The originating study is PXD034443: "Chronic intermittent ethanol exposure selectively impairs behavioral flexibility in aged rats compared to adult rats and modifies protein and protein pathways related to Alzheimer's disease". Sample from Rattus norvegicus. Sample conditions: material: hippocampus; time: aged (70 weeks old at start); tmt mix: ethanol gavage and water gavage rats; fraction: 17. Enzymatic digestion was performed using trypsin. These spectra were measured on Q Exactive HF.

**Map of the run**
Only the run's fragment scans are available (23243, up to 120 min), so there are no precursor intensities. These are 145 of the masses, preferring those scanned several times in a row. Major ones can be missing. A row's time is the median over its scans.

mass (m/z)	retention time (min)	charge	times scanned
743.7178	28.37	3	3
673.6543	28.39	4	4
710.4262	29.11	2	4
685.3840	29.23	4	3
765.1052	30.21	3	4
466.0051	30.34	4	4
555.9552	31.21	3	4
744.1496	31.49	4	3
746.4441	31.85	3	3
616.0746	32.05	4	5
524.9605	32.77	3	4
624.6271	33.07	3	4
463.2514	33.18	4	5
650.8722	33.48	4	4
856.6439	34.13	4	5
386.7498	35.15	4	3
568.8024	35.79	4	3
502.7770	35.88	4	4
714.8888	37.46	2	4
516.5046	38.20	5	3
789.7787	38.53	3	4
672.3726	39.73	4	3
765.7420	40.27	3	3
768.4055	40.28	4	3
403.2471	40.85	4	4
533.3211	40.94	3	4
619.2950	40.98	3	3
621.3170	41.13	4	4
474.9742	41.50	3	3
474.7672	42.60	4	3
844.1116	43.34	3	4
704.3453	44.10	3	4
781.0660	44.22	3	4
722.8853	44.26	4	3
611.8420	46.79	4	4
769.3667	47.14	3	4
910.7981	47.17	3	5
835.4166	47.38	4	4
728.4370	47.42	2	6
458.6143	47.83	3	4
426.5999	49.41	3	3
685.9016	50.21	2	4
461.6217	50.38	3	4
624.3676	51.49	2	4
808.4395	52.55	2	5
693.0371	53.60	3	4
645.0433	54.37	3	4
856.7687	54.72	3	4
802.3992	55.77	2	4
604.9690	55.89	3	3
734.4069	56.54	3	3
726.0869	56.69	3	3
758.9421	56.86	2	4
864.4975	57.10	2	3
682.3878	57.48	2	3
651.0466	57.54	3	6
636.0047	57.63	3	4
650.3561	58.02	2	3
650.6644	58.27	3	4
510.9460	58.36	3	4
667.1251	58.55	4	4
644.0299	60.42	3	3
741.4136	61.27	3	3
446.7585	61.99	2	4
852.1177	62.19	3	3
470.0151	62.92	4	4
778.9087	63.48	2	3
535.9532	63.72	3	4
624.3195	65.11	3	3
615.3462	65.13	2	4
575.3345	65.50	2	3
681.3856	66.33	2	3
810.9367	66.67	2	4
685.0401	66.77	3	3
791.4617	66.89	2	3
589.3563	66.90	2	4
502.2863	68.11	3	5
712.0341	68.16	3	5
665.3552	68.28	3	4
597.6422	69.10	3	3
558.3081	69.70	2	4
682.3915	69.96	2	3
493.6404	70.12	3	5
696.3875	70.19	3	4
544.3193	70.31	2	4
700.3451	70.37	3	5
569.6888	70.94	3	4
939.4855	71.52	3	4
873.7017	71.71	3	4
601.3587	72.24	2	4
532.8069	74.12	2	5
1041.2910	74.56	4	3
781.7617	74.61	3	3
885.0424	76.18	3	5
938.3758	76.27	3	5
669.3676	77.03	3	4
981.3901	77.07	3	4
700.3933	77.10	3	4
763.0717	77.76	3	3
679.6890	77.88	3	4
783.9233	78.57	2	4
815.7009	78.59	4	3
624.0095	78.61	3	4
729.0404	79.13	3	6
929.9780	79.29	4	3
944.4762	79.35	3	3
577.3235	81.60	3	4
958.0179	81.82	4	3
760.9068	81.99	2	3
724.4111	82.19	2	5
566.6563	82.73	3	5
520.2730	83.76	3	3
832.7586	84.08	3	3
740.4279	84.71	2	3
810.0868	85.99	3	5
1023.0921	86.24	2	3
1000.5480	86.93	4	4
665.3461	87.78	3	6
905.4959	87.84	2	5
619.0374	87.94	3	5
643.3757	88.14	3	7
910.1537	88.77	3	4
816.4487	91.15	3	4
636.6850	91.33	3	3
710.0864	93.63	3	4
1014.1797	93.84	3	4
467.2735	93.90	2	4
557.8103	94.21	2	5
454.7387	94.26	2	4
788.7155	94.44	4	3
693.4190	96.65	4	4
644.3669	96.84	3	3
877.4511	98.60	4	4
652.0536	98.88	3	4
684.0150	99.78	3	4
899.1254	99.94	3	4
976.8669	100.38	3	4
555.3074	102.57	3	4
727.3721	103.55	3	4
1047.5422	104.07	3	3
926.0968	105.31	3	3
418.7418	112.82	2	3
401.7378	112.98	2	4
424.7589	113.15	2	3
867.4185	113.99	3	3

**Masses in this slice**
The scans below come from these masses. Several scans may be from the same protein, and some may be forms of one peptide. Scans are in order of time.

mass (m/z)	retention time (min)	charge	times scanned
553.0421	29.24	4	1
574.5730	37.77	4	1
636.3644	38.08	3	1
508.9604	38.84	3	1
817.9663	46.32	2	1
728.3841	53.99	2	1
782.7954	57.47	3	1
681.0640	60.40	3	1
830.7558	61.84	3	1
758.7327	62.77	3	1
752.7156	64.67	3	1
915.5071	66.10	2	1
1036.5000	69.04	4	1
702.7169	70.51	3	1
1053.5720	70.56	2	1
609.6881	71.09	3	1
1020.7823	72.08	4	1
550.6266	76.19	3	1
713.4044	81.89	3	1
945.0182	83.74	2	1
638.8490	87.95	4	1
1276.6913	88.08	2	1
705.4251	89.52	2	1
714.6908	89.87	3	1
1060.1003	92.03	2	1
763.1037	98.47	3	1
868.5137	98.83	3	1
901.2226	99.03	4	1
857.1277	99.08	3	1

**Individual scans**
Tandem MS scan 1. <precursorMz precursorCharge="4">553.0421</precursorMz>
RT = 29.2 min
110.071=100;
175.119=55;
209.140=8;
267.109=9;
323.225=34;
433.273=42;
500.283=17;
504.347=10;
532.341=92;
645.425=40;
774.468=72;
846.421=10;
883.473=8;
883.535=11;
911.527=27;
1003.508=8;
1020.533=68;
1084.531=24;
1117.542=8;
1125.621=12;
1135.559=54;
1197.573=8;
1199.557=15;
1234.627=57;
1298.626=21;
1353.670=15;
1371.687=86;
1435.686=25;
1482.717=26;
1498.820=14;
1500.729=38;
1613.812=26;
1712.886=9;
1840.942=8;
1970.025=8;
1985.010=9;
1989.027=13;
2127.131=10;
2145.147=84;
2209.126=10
First choice: (+304.21)-GAVIEHVDHSGM(+15.99)RPLDR [0.99]
Source protein: Protein TANC1 (Tanc1, Q6F6B3)
Identified fragments: Imm-H 110.07, b3 532.34, y12-CH4SO 1371.69, b5 774.47, y9-CH4SO 1020.53, y11-CH4SO 1234.63, y1 175.12, y10-CH4SO 1135.56, b2 433.27, b4 645.43, y13-CH4SO 1500.73, b6 911.53, y14-CH4SO 1613.81, y12 1435.69, y9 1084.53, y11 1298.63, y4 500.28, y10 1199.56, b8 1125.62, a6 883.54, a3 504.35, y15-CH4SO 1712.89, EH internal 267.11, y8-CH4SO 883.47

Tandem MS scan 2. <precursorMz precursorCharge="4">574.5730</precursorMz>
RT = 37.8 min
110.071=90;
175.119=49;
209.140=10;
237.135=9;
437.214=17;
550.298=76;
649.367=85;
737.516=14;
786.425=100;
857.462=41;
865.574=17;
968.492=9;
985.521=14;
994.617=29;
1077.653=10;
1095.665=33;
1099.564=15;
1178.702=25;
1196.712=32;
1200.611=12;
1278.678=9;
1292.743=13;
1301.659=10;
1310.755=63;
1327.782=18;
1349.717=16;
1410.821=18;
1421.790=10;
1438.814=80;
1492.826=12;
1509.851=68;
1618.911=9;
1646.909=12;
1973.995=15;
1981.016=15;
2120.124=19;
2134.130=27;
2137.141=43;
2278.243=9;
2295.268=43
First choice: (+304.21)-K(+304.21)QETTNQAHVLFDR [0.99]
Source protein: F-actin monooxygenase (Mical3, A0A8I6A4K7)
Identified fragments: y6 786.43, Imm-H 110.07, y5 649.37, b7 1438.81, y4 550.30, b8 1509.85, b6 1310.76, y1 175.12, parent 2295.27, y7 857.46, b4 1095.67, b5 1196.71, b3 994.62, b5-H2O 1178.70, a7 1410.82, y3 437.21, b2 865.57, y9 1099.56, b1 737.52, y8 985.52, b6-H2O 1292.74, y10 1200.61, b8-NH3 1492.83, b9 1646.91, y11 1301.66, b4-H2O 1077.65, b7-NH3 1421.79, HV-CO internal 209.14, HV internal 237.14, y8-NH3 968.49, a9 1618.91

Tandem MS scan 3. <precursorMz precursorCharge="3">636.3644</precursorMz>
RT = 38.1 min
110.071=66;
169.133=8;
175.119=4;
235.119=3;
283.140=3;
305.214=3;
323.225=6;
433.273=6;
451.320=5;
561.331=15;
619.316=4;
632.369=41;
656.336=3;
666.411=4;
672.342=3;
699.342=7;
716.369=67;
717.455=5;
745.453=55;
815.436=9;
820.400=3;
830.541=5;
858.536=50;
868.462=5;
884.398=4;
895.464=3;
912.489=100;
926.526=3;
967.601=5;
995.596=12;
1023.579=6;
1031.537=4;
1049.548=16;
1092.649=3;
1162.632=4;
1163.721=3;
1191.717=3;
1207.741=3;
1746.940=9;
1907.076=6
First choice: (+304.21)-QQALLHPVPGQTTGR [0.99]
Source protein: Elongator complex protein 5 (Elp5, Q6IUP3)
Identified fragments: y9 912.49, y7 716.37, Imm-H 110.07, b4 745.45, b5 858.54, b3 632.37, y10 1049.55, b2 561.33, b6 995.60, y8 815.44, y7-NH3 699.34, parent 1907.08, b1 433.27, a4 717.46, a6 967.60, a5 830.54, y10-H2O 1031.54, y6 619.32, y11 1162.63, y1 175.12, tag ion 305.21, b8 1191.72, y9-NH3 895.46, HP internal 235.12, PGQ internal 283.14, b7 1092.65, a8 1163.72

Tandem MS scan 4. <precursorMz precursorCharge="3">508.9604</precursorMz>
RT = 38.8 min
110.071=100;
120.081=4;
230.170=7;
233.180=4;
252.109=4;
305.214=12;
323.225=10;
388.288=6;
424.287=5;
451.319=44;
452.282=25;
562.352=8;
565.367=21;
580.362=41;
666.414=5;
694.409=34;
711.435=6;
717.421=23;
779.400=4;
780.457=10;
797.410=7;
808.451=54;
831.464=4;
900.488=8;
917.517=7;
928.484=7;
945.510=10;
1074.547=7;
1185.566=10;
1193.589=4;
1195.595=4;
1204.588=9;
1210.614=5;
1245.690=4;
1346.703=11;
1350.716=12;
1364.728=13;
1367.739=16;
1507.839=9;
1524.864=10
First choice: (+304.21)-FLENHEK(+304.21) [0.99]
Source protein: Pre-mRNA processing factor 40 homolog A (Prpf40a, A0A8I5ZVY5)
Identified fragments: Imm-H 110.07, b4 808.45, y1 451.32, y2 580.36, b3 694.41, b1 452.28, y3 717.42, b2 565.37, tag ion 305.21, b5 945.51, parent 1524.86, a4 780.46, y2-H2O 562.35, a5 917.52, b6 1074.55, b5-NH3 928.48, a3 666.41, a1 424.29, y4 831.46, NH internal 252.11, Imm-F 120.08

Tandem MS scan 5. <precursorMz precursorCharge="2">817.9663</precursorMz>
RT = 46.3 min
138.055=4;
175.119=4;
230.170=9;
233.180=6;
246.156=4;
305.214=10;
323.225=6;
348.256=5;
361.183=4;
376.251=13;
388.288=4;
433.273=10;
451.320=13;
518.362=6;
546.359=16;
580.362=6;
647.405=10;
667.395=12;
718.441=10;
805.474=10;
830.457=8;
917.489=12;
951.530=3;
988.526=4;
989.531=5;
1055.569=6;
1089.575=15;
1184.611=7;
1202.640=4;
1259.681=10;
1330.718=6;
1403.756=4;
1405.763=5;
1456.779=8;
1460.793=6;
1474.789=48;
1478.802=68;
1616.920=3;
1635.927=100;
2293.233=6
First choice: (+304.21)-AGITASYSEK(+304.21) [0.99]
Source protein: Cation-independent mannose-6-phosphate receptor (Igf2r, G3V824)
Identified fragments: b3 546.36, y7 1089.58, y1 451.32, b1 376.25, y5 917.49, y3 667.40, b4 647.41, tag ion 305.21, b5 718.44, b2 433.27, b6 805.47, y9 1259.68, y4 830.46, b9 1184.61, a3 518.36, y2 580.36, b8 1055.57, a1 348.26, y6 988.53

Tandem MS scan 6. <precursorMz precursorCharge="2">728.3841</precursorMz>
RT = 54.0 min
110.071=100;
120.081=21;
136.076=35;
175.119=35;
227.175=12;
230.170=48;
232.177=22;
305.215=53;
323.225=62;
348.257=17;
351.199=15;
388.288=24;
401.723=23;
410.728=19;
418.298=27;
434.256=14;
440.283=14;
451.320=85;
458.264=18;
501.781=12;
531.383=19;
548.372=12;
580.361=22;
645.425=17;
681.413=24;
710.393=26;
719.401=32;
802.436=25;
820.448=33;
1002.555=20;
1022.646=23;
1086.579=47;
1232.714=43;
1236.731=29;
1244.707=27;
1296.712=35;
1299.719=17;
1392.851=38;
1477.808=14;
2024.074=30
First choice: no confident match

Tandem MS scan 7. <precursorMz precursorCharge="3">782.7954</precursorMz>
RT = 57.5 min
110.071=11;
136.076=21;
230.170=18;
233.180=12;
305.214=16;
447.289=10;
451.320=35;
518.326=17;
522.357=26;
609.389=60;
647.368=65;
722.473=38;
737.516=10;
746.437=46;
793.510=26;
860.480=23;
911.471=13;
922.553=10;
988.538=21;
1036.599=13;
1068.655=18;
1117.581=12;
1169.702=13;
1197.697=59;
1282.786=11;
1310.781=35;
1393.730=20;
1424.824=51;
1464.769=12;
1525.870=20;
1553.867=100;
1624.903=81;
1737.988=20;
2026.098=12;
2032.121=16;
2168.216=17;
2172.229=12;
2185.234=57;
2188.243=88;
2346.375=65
First choice: (+304.21)-K(+304.21)TTEELNEALSAK(+304.21) [0.99]
Source protein: Protein Hook homolog 3 (Hook3, A0A8I5ZWS4)
Identified fragments: b8 1553.87, b9 1624.90, parent 2346.38, y3 609.39, b5 1197.70, b7 1424.82, y4 722.47, y1 451.32, b6 1310.78, y5 793.51, y2 522.36, a8 1525.87, b10 1737.99, b4 1068.66, tag ion 305.21, a5 1169.70, y7 1036.60, a6 1282.79, b1 737.52, y6 922.55

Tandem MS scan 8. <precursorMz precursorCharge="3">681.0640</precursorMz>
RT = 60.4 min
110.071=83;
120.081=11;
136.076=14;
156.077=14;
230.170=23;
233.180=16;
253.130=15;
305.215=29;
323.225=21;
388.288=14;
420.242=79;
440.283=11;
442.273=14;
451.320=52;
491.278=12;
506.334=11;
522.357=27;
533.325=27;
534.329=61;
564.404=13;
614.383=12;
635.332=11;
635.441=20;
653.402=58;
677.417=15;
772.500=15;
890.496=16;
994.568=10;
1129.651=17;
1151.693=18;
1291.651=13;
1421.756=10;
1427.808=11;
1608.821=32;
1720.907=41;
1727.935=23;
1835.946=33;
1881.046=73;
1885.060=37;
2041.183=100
First choice: (+304.21)-ADK(+304.21)LDFEYK(+304.21) [0.90]
Source protein: Protein Hook homolog 3 (Hook3, A0A8I5ZWS4)
Identified fragments: parent 2041.18, y1 451.32, tag ion 305.22, b5 1151.69, y4 890.50, Imm-Y 136.08, y2 614.38, b2 491.28, Imm-F 120.08, b7 1427.81

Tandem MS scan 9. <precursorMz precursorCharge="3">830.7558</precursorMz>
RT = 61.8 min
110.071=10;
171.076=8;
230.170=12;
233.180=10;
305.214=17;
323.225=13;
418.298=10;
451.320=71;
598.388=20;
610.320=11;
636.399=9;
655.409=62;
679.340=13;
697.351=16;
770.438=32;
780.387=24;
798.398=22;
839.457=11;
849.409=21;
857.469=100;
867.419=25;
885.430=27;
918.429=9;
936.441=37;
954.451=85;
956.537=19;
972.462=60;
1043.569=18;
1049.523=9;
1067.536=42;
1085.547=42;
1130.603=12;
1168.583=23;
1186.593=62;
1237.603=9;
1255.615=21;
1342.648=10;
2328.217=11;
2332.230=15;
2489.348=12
First choice: (+304.21)-MSSSTSSLTSSSSVSDGFK(+304.21) [0.99]
Source protein: Protein TANC1 (Tanc1, Q6F6B3)
Identified fragments: y5 857.47, b7-H2O 954.45, y1 451.32, b9 1186.59, y3 655.41, b7 972.46, b8-H2O 1067.54, b8 1085.55, y4 770.44, b6 885.43, b6-H2O 867.42, b5-H2O 780.39, b9-H2O 1168.58, b5 798.40, b10-H2O 1255.62, y2 598.39, y6 956.54, y7 1043.57, tag ion 305.21, b4 697.35, b4-H2O 679.34, y8 1130.60, b3 610.32, y5-H2O 839.46, b11-H2O 1342.65

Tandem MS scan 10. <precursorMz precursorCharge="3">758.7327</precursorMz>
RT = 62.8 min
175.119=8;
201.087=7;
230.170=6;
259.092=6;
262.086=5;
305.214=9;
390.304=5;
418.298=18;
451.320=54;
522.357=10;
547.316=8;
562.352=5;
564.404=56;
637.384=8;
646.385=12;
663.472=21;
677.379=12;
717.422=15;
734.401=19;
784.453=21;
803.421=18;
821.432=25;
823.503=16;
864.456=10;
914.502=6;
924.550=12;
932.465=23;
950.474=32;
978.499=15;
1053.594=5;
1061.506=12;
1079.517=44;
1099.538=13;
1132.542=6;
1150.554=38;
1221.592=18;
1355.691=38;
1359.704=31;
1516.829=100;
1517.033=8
First choice: (+304.21)-IGSDGSEEAAETC(+57.02)VLK(+304.21) [0.99]
Source protein: Peroxisomal ATPase PEX1 (Pex1, D3ZZB2)
Identified fragments: y2 564.40, y1 451.32, b8 1079.52, b9 1150.55, b7 950.47, b6 821.43, b7-H2O 932.47, y3 663.47, b5 734.40, b6-H2O 803.42, b1 418.30, b10 1221.59, y4 823.50, y5 924.55, b8-H2O 1061.51, b4 677.38, tag ion 305.21, EA internal 201.09, EE internal 259.09, b9-H2O 1132.54, a1 390.30, y6 1053.59, TC(+57.02) internal 262.09, b3 562.35

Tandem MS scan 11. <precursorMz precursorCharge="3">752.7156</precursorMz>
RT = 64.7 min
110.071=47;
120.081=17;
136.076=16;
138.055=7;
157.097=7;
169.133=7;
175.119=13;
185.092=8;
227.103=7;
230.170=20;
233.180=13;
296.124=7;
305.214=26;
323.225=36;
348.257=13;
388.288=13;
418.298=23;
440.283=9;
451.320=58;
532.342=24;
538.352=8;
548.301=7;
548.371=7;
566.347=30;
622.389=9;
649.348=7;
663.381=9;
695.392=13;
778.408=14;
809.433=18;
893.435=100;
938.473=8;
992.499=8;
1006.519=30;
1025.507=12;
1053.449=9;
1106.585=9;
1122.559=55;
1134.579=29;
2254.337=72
First choice: (+304.21)-INMDDLQPSENEDK(+304.21) [0.99]
Source protein: Voltage-dependent L-type calcium channel subunit alpha-1C (Cacna1c, P22002)
Identified fragments: b5 893.44, y1 451.32, y7 1122.56, y2 566.35, b6 1006.52, b7 1134.58, tag ion 305.21, b2 532.34, b1 418.30, y4 809.43, b4 778.41, y3 695.39, y6 1025.51, a7 1106.59, b3 663.38, PS internal 185.09, y5 938.47, PS-CO internal 157.10

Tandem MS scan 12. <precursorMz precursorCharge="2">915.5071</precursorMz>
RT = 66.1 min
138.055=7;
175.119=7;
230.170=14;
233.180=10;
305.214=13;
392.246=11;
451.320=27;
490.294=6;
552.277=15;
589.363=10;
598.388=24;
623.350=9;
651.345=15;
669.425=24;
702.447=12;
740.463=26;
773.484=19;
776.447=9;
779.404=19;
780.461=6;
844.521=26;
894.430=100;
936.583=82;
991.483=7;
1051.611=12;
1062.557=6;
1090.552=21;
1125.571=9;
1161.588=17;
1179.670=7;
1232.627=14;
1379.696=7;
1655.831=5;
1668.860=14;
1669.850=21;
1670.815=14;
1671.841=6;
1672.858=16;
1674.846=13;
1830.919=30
First choice: (+304.21)-SC(+57.02)VQDPVAAFK(+304.21) [0.99]
Source protein: Protein TANC1 (Tanc1, Q6F6B3)
Identified fragments: b5 894.43, y6 936.58, y1 451.32, y4 740.46, y3 669.43, y2 598.39, b7 1090.55, b4 779.40, b8 1161.59, b3 651.35, b2 552.28, b9 1232.63, tag ion 305.21, y7 1051.61, b1 392.25, a3 623.35, y8 1179.67, b10 1379.70, b6 991.48, a7 1062.56

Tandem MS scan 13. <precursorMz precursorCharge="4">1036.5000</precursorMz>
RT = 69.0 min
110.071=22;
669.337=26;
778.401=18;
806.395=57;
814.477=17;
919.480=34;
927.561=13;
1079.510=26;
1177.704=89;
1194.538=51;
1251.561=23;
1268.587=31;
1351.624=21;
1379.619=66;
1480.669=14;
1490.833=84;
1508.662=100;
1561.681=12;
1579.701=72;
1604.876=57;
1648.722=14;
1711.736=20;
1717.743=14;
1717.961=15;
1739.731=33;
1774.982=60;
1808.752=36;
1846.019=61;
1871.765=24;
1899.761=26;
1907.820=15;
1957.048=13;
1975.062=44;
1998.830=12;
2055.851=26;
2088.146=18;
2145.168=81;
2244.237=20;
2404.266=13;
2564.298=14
First choice: unknown

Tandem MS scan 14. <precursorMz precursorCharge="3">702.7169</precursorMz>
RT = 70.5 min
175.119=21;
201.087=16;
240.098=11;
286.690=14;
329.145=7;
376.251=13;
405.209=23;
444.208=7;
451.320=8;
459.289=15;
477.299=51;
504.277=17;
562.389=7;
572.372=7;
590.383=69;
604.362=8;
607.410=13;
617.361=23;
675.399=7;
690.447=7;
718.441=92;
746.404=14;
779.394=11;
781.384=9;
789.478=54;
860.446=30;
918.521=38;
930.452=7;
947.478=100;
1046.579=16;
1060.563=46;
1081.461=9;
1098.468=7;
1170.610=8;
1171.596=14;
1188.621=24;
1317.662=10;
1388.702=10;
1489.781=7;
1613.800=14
First choice: (+304.21)-ATLQAEQLSNELVTER [0.99]
Source protein: Myosin-11 (Fragments) (Myh11, Q63862)
Identified fragments: y8 947.48, b4 718.44, b3 590.38, b5 789.48, b2 477.30, y9 1060.56, b6 918.52, y7 860.45, y10 1188.62, y3 405.21, y5 617.36, y1 175.12, y4 504.28, b7 1046.58, AE internal 201.09, b2-H2O 459.29, y10-NH3 1171.60, y6 746.40, b1 376.25, y11 1317.66, y12 1388.70, y10-H2O 1170.61, y8-NH3 930.45, b11 1489.78, a3 562.39, b3-H2O 572.37, QAE internal 329.15, a4 690.45, LSNE internal 444.21

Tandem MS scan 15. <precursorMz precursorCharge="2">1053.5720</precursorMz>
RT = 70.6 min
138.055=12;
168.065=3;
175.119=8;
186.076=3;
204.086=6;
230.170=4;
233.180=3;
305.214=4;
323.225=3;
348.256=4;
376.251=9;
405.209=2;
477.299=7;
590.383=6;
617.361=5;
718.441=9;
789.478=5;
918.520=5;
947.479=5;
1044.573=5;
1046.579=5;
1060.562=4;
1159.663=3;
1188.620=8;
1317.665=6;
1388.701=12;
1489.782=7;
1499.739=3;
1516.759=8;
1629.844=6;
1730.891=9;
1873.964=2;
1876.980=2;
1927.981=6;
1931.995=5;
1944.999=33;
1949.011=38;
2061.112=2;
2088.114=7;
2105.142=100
Same neutral mass as scan 14, at another charge and at about the same time. The peaks in common include scan 14's y1, y3, y5, y8, y9, y10, y11 and y12.
First choice: (+304.21)-ATLQAEQLSNELVTER [0.99]
Source protein: Myosin-11 (Fragments) (Myh11, Q63862)
Identified fragments: y12 1388.70, b1 376.25, y15 1730.89, b4 718.44, y13 1516.76, y10 1188.62, y1 175.12, b2 477.30, b11 1489.78, y14 1629.84, y11 1317.67, b3 590.38, y8 947.48, b6 918.52, parent-H2O^2 1044.57, y5 617.36, b7 1046.58, b5 789.48, tag ion 305.21, y9 1060.56, a1 348.26, b8 1159.66, y13-NH3 1499.74, y3 405.21

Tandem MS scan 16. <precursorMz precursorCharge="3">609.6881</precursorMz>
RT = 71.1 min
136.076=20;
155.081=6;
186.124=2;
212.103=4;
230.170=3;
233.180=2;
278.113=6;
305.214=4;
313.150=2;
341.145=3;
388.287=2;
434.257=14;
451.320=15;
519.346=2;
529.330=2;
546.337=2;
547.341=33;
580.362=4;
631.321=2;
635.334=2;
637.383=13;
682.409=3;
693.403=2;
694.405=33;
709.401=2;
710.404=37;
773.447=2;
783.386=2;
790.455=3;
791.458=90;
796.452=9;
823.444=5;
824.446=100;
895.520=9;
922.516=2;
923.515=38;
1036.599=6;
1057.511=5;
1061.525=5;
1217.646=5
First choice: (+304.21)-ELYNVLPGGEK(+304.21) [0.99]
Source protein: F-box/LRR-repeat protein 16 (Fbxl16, Q5MJ12)
Identified fragments: b4 824.45, y5 791.46, b5 923.52, b3 710.40, b2 547.34, y4 694.41, Imm-Y 136.08, y1 451.32, b1 434.26, y3 637.38, a5 895.52, a4 796.45, b6 1036.60, PG internal 155.08, YN internal 278.11, y2 580.36, tag ion 305.21, PGG internal 212.10, a3 682.41, PGGE internal 341.15, a2 519.35, y5-H2O 773.45, b2-H2O 529.33

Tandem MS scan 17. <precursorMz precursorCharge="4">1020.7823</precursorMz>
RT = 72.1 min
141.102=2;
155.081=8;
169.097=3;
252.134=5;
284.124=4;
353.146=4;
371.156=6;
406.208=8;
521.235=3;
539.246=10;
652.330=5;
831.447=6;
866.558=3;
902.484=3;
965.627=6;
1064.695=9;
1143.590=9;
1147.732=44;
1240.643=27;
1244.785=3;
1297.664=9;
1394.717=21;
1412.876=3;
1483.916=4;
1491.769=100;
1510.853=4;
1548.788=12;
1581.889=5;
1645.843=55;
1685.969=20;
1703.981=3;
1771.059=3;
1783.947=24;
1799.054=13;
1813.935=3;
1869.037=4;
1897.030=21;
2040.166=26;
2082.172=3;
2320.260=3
First choice: (+304.21)-EK(+304.21)VVT(+79.97)PPAASDIPADSPAPGPPGPPGSAGPPGPPGPR [0.95]
Source protein: SH3-containing GRB2-like protein 3-interacting protein 1 (Sgip1, P0DJJ3)
Identified fragments: y17 1491.77, y19 1645.84, b5-H3PO4 1147.73, y14 1240.64, b11 1783.95, y16 1394.72, b12 1897.03, b11-H3PO4 1685.97, b12-H3PO4 1799.05, y18 1548.79, PPAASD internal 539.25, b4 1064.70, y13 1143.59, y15 1297.66, PG internal 155.08, PGPPG internal 406.21, PADS internal 371.16, y9 831.45, b3 965.63, b9 1581.89, PGP internal 252.13, PAD internal 284.12, b8 1510.85, a12 1869.04, b9-H3PO4 1483.92, y10 902.48, b2 866.56, y21 1813.94, PA internal 169.10, b8-H3PO4 1412.88, b15-H3PO4 2082.17, b6-H3PO4 1244.79, PA-CO internal 141.10

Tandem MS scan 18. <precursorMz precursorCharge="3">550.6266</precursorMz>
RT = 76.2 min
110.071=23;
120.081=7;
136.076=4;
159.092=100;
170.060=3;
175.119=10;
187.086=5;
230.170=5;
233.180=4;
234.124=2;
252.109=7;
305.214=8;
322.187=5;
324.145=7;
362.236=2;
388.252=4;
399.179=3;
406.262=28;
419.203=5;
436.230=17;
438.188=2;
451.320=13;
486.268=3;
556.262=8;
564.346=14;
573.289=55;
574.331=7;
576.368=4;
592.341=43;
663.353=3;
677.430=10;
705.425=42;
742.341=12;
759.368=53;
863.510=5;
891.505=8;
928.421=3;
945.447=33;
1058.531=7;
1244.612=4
First choice: (+304.21)-TWLWWHNFR [0.99]
Source protein: Protein arginine N-methyltransferase 5 (Prmt5, A6KGU5)
Identified fragments: Imm-W 159.09, y4 573.29, y5 759.37, b2 592.34, b3 705.43, y6 945.45, b1 406.26, Imm-H 110.07, y3 436.23, a2 564.35, y5-NH3 742.34, a3 677.43, y1 175.12, b4 891.51, tag ion 305.21, y4-NH3 556.26, y7 1058.53, b2-H2O 574.33, WH internal 324.15, HN internal 252.11, Imm-F 120.08, y2 322.19, a4 863.51, y3-NH3 419.20, y8 1244.61, HNF internal 399.18, y6-NH3 928.42, WHN internal 438.19

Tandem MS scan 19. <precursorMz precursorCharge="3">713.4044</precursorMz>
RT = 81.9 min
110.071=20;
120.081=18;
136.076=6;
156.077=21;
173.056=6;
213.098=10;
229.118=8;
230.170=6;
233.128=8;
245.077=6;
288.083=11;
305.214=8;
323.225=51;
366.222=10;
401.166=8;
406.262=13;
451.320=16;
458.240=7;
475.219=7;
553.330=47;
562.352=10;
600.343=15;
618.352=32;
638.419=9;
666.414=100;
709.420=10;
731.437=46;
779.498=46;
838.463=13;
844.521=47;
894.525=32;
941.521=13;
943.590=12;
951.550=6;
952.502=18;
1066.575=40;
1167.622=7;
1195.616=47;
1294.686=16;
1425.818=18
First choice: (+304.21)-QK(+304.21)DQGGDISQK(+304.21) + a sodium ion in place of a proton (+21.982 Da) (site open) [0.90]
Source protein: Voltage-dependent L-type calcium channel subunit alpha-1C (Cacna1c, P22002)
Identified fragments: y3 666.41, y4 779.50, y5 894.53, y1 451.32, y2-NH3 562.35, tag ion 305.21, y6 951.55

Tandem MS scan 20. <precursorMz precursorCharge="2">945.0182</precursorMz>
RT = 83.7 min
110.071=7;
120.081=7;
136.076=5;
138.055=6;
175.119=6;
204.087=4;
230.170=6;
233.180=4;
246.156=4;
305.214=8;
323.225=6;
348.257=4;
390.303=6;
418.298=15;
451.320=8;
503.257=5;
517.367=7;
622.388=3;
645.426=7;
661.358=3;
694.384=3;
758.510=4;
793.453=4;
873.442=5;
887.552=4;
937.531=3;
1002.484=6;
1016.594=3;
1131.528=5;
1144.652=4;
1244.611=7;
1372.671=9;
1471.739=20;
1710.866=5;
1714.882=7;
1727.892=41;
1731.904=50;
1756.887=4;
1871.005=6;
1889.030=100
First choice: (+304.21)-IVQLEEQIEQEAR [0.99]
Source protein: Myosin-11 (Fragments) (Myh11, Q63862)
Identified fragments: parent 1889.03, y12 1471.74, b1 418.30, y11 1372.67, tag ion 305.21, y10 1244.61, b2 517.37, b3 645.43, a1 390.30, y1 175.12, y8 1002.48, y9 1131.53, y4 503.26, y7 873.44, y2 246.16, b7 1144.65, b5 887.55, b4 758.51, b6 1016.59

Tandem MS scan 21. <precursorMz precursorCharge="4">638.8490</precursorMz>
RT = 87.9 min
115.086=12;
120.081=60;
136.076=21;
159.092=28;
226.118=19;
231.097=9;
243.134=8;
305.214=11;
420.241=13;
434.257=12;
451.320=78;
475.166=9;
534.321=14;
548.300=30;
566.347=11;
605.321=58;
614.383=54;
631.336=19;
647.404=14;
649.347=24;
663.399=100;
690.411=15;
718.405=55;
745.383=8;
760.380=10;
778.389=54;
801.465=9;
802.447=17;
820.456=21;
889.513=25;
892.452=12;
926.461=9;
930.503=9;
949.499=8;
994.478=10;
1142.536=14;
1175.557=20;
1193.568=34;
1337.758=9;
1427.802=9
First choice: (+304.21)-DQGLTEEDIVFLPQPDK(+304.21) [0.90]
Source protein: Prostaglandin-H2 D-isomerase (Ptgds, P22057)
Identified fragments: y3 663.40, y1 451.32, Imm-F 120.08, b3 605.32, b4 718.41, b2 548.30, PQ internal 226.12, a4 690.41, b1 420.24, y2 566.35, tag ion 305.21, TEED internal 475.17, TE internal 231.10

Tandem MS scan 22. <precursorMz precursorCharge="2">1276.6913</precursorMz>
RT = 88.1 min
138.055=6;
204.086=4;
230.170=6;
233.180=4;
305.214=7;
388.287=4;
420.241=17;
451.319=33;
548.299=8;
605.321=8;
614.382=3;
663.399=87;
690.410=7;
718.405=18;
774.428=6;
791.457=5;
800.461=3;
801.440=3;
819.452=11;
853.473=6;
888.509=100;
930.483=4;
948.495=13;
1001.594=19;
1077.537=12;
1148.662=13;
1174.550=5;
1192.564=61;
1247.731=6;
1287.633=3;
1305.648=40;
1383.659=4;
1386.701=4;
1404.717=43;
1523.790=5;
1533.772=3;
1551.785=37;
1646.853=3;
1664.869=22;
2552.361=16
Same neutral mass as scan 21, at another charge and at about the same time. Recurring here: that scan's b1, b2, b3, b4, y1 and y3.
First choice: (+304.21)-DQGLTEEDIVFLPQPDK(+304.21) [0.99]
Source protein: Prostaglandin-H2 D-isomerase (Ptgds, P22057)
Identified fragments: y5 888.51, y3 663.40, b8 1192.56, b10 1404.72, b9 1305.65, b11 1551.79, y1 451.32, b12 1664.87, y6 1001.59, b4 718.41, b1 420.24, parent 2552.36, b6 948.50, y7 1148.66, b7 1077.54, b5 819.45, b2 548.30, b3 605.32, tag ion 305.21, a4 690.41, y4-NH3 774.43, y8 1247.73, b8-H2O 1174.55, a11 1523.79, y4 791.46, b10-H2O 1386.70, b6-H2O 930.48, b9-H2O 1287.63, b5-H2O 801.44, b11-H2O 1533.77, b12-H2O 1646.85

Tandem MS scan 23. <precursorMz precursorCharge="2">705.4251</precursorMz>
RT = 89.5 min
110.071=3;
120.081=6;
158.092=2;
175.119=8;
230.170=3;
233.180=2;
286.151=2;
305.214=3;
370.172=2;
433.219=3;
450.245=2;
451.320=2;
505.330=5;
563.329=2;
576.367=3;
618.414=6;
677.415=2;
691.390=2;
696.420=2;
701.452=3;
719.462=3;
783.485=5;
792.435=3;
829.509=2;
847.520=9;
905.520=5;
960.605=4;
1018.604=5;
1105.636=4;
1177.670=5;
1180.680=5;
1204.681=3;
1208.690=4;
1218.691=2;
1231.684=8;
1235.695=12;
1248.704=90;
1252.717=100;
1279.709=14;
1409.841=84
First choice: (+304.21)-SILTQIFGAR [0.99]
Source protein: Kinase D-interacting substrate of 220 kDa (Kidins220, Q9EQG6)
Identified fragments: parent 1409.84, b5 847.52, y1 175.12, Imm-F 120.08, b3 618.41, b2 505.33, y8 905.52, y9 1018.60, b6 960.61, y7 792.44, b4 719.46, b4-H2O 701.45, y4-NH3 433.22, tag ion 305.21, b5-H2O 829.51, y6 691.39, y4 450.25, y1-NH3 158.09, y3-NH3 286.15, parent-H2O^2 696.42, y5 563.33

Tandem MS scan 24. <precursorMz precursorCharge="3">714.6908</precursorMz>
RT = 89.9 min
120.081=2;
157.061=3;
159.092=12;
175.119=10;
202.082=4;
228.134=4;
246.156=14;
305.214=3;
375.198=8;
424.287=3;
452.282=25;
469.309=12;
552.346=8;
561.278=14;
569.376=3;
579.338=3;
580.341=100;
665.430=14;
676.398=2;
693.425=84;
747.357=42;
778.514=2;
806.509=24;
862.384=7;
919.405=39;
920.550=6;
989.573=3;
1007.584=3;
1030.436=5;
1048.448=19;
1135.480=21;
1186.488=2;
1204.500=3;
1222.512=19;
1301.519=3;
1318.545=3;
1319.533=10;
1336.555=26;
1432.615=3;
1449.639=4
First choice: (+304.21)-FQILNSSEGDWWEAR [0.99]
Source protein: Tyrosine-protein kinase Fyn (Fyn, Q62844)
Identified fragments: b2 580.34, b3 693.43, y5 747.36, y7 919.41, y11 1336.56, b1 452.28, b4 806.51, y9 1135.48, y8 1048.45, y10 1222.51, y2 246.16, a3 665.43, y4 561.28, Imm-W 159.09, y11-NH3 1319.53, y1 175.12, a2 552.35, y3 375.20, y6 862.38, b5 920.55, y8-H2O 1030.44, NS internal 202.08, LN internal 228.13, y12 1449.64, b6 1007.58, tag ion 305.21, y10-H2O 1204.50, b6-H2O 989.57, y11-H2O 1318.55, a1 424.29, y12-NH3 1432.62, b3-NH3 676.40, Imm-F 120.08, a4 778.51

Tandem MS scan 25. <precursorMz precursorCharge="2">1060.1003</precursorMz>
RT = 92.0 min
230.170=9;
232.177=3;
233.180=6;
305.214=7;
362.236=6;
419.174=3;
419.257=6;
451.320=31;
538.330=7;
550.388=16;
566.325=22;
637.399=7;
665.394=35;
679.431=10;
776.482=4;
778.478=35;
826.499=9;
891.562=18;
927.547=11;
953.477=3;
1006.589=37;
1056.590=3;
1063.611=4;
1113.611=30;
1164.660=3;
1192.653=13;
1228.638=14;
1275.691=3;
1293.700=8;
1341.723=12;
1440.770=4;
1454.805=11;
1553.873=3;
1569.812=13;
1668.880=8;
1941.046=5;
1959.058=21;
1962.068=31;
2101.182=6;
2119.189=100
First choice: (+304.21)-GGFVLLDGETFEVK(+304.21) [0.99]
Source protein: Methanethiol oxidase (Selenbp1, Q8VIF7)
Identified fragments: parent 2119.19, b7 1006.59, b5 778.48, b4 665.39, y1 451.32, y7 1113.61, b3 566.33, b6 891.56, y2 550.39, y8 1228.64, b12 1569.81, b9 1192.65, y9 1341.72, y10 1454.81, y5 927.55, y3 679.43, y4 826.50, b10 1293.70, b13 1668.88, tag ion 305.21, a4 637.40, a3 538.33, b1 362.24, b2 419.26, b11 1440.77, b8 1063.61, y11 1553.87, b10-H2O 1275.69, a9 1164.66, y6 1056.59

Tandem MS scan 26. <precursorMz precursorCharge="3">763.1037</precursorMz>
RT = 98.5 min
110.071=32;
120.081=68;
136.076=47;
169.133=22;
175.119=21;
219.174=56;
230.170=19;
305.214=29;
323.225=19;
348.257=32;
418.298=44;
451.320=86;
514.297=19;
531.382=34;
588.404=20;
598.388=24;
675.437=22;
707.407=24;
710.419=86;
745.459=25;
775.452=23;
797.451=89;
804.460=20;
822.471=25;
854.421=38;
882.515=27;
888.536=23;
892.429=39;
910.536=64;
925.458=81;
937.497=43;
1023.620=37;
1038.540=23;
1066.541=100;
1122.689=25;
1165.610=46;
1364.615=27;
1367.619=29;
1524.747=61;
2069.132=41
First choice: (+304.21)-LLGSM(+15.99)DEVVLLSPVPELR [0.99]
Source protein: Anaphase-promoting complex subunit 1 (Anapc1, A6HQ36)
Identified fragments: b7 1066.54, y7 797.45, y6 710.42, y8 910.54, b8 1165.61, b1 418.30, b6 937.50, y9 1023.62, b2 531.38, tag ion 305.21, y10 1122.69, b5 822.47, a7 1038.54, b4 675.44, y1 175.12, b3 588.40, b5-H2O 804.46, y4 514.30

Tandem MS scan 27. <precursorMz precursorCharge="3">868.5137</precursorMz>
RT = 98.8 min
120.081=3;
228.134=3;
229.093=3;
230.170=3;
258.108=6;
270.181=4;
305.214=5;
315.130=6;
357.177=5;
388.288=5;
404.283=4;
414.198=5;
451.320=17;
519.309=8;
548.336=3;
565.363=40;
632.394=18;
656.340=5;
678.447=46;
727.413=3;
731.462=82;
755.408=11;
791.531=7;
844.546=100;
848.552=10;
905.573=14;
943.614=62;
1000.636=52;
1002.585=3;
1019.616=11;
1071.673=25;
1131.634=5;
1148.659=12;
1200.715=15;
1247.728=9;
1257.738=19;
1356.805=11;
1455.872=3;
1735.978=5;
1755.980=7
First choice: (+304.21)-VDLVIVGAEGVVENGGIINK(+304.21) [0.99]
Source protein: Translation initiation factor eIF2B subunit alpha (Eif2b1, Q64270)
Identified fragments: b5 844.55, b4 731.46, b6 943.61, b7 1000.64, y3 678.45, y2 565.36, b8 1071.67, b10 1257.74, b3 632.39, y1 451.32, b9 1200.72, y6 905.57, y8 1148.66, y7 1019.62, b11 1356.81, y5 848.55, y9 1247.73, b2 519.31, y4 791.53, b15 1755.98, GAE internal 258.11, GAEG internal 315.13, tag ion 305.21, y8-NH3 1131.63, VGAE internal 357.18, b1 404.28, IVG internal 270.18, b12 1455.87, NGG internal 229.09, y2-NH3 548.34, y7-NH3 1002.59, IN internal 228.13

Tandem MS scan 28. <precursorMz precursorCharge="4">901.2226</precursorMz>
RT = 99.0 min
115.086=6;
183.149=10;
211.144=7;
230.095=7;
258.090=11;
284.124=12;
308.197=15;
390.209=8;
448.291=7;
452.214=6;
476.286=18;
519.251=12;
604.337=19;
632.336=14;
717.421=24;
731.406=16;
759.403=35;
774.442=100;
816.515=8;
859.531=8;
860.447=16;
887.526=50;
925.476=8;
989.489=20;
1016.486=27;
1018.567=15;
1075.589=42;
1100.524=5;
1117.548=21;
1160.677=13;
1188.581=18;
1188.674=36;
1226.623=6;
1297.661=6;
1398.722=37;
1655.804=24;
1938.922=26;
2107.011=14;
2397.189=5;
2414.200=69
First choice: (+304.21)-GGAGGLGIMGLPPLPAPGEPC(+57.02)PLAQEEVIETNR [0.99]
Source protein: Voltage-gated potassium channel KCNC3 (Kcnc3, Q01956)
Identified fragments: b7 774.44, y22 2414.20, b8 887.53, b10 1075.59, y12 1398.72, b11 1188.67, y17 1938.92, y14 1655.80, b6 717.42, y9 1117.55, y8 989.49, b5 604.34, y10 1188.58, PPLPA internal 476.29, y7 860.45, y6 731.41, b9 1018.57, LPP internal 308.20, y5 632.34, y19 2107.01, a11 1160.68, PGE internal 284.12, y4 519.25, PC(+57.02) internal 258.09, LP-CO internal 183.15, a8 859.53, y3 390.21, LP internal 211.14, PC(+57.02)-CO internal 230.10, PAPGE internal 452.21, y9-NH3 1100.52, y22-NH3 2397.19

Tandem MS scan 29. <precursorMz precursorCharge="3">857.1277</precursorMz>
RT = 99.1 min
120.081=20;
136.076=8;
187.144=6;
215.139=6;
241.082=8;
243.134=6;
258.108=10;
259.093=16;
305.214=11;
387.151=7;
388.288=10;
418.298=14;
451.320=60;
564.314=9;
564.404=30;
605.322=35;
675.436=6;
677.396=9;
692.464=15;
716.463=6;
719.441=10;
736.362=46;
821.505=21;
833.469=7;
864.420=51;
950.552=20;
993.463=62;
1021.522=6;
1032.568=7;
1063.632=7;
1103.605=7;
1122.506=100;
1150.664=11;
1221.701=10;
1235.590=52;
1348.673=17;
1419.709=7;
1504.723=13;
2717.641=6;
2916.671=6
First choice: (+304.21)-NADMQEELIASLEEQLK(+304.21) [0.99]
Source protein: Pogo transposable element derived with ZNF domain (Pogz, A0ABK0LDR4)
Identified fragments: b7 1122.51, b6 993.46, y1 451.32, b8 1235.59, b5 864.42, b4 736.36, b3 605.32, y2 564.40, y4 821.51, y5 950.55, b9 1348.67, EE internal 259.09, y3 692.46, y7 1150.66, tag ion 305.21, y8 1221.70, QE internal 258.11, EE-H2O internal 241.08, b10 1419.71, QEE internal 387.15, y6 1063.63, y3-NH3 675.44, EL internal 243.13, EL-CO internal 215.14

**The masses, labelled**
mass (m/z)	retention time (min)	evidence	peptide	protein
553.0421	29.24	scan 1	(+304.21)-GAVIEHVDHSGM(+15.99)RPLDR	Tanc1
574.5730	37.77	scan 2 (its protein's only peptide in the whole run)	(+304.21)-K(+304.21)QETTNQAHVLFDR	Mical3 (rests on one peptide)
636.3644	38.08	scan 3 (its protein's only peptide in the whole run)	(+304.21)-QQALLHPVPGQTTGR	Elp5 (rests on one peptide)
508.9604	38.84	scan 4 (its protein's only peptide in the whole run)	(+304.21)-FLENHEK(+304.21)	Prpf40a (rests on one peptide)
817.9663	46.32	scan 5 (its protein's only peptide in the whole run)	(+304.21)-AGITASYSEK(+304.21)	Igf2r (rests on one peptide)
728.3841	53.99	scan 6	unassigned	-
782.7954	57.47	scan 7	(+304.21)-K(+304.21)TTEELNEALSAK(+304.21)	Hook3
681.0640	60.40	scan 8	(+304.21)-ADK(+304.21)LDFEYK(+304.21)	Hook3
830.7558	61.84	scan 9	(+304.21)-MSSSTSSLTSSSSVSDGFK(+304.21)	Tanc1
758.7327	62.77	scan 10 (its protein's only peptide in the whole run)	(+304.21)-IGSDGSEEAAETC(+57.02)VLK(+304.21)	Pex1 (rests on one peptide)
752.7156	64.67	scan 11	(+304.21)-INMDDLQPSENEDK(+304.21)	Cacna1c
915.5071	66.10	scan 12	(+304.21)-SC(+57.02)VQDPVAAFK(+304.21)	Tanc1
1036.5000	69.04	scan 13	unassigned	-
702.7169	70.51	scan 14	(+304.21)-ATLQAEQLSNELVTER	Myh11
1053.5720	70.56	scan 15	(+304.21)-ATLQAEQLSNELVTER	Myh11
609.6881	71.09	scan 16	(+304.21)-ELYNVLPGGEK(+304.21)	Fbxl16
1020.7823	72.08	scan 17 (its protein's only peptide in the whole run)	(+304.21)-EK(+304.21)VVT(+79.97)PPAASDIPADSPAPGPPGPPGSAGPPGPPGPR	Sgip1 (rests on one peptide)
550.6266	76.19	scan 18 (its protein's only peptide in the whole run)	(+304.21)-TWLWWHNFR	Prmt5 (rests on one peptide)
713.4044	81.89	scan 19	(+304.21)-QK(+304.21)DQGGDISQK(+304.21) plus a sodium ion in place of a proton (+21.982 Da), site not determined	Cacna1c
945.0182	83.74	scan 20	(+304.21)-IVQLEEQIEQEAR	Myh11
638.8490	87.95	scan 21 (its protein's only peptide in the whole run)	(+304.21)-DQGLTEEDIVFLPQPDK(+304.21)	Ptgds (rests on one peptide)
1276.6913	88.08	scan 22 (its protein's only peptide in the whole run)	(+304.21)-DQGLTEEDIVFLPQPDK(+304.21)	Ptgds (rests on one peptide)
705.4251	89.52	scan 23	(+304.21)-SILTQIFGAR	Kidins220
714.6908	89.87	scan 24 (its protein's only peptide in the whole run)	(+304.21)-FQILNSSEGDWWEAR	Fyn (rests on one peptide)
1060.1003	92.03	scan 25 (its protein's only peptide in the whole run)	(+304.21)-GGFVLLDGETFEVK(+304.21)	Selenbp1 (rests on one peptide)
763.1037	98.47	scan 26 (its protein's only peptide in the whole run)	(+304.21)-LLGSM(+15.99)DEVVLLSPVPELR	Anapc1 (rests on one peptide)
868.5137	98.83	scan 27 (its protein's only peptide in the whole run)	(+304.21)-VDLVIVGAEGVVENGGIINK(+304.21)	Eif2b1 (rests on one peptide)
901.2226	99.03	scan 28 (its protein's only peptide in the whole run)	(+304.21)-GGAGGLGIMGLPPLPAPGEPC(+57.02)PLAQEEVIETNR	Kcnc3 (rests on one peptide)
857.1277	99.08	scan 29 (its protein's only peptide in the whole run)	(+304.21)-NADMQEELIASLEEQLK(+304.21)	Pogz (rests on one peptide)

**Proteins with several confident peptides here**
- Scans 1, 9 and 12: 3 peptides of Protein TANC1 (Tanc1, Q6F6B3). These scans cover residues 546-556, 1224-1240 and 1665-1683 of its 1849 residues.
- Scans 7 and 8: 2 peptides of Protein Hook homolog 3 (Hook3, A0A8I5ZWS4). These scans cover residues 180-192 and 389-397 of its 725 residues.
- Scans 11 and 19: 2 peptides of Voltage-dependent L-type calcium channel subunit alpha-1C (Cacna1c, P22002). These scans cover residues 851-864 and 1936-1946 of its 2169 residues.
- Scans 14, 15 and 20: 2 peptides of Myosin-11 (Fragments) (Myh11, Q63862). These scans cover residues 1117-1132 and 1178-1190 of its 1327 residues.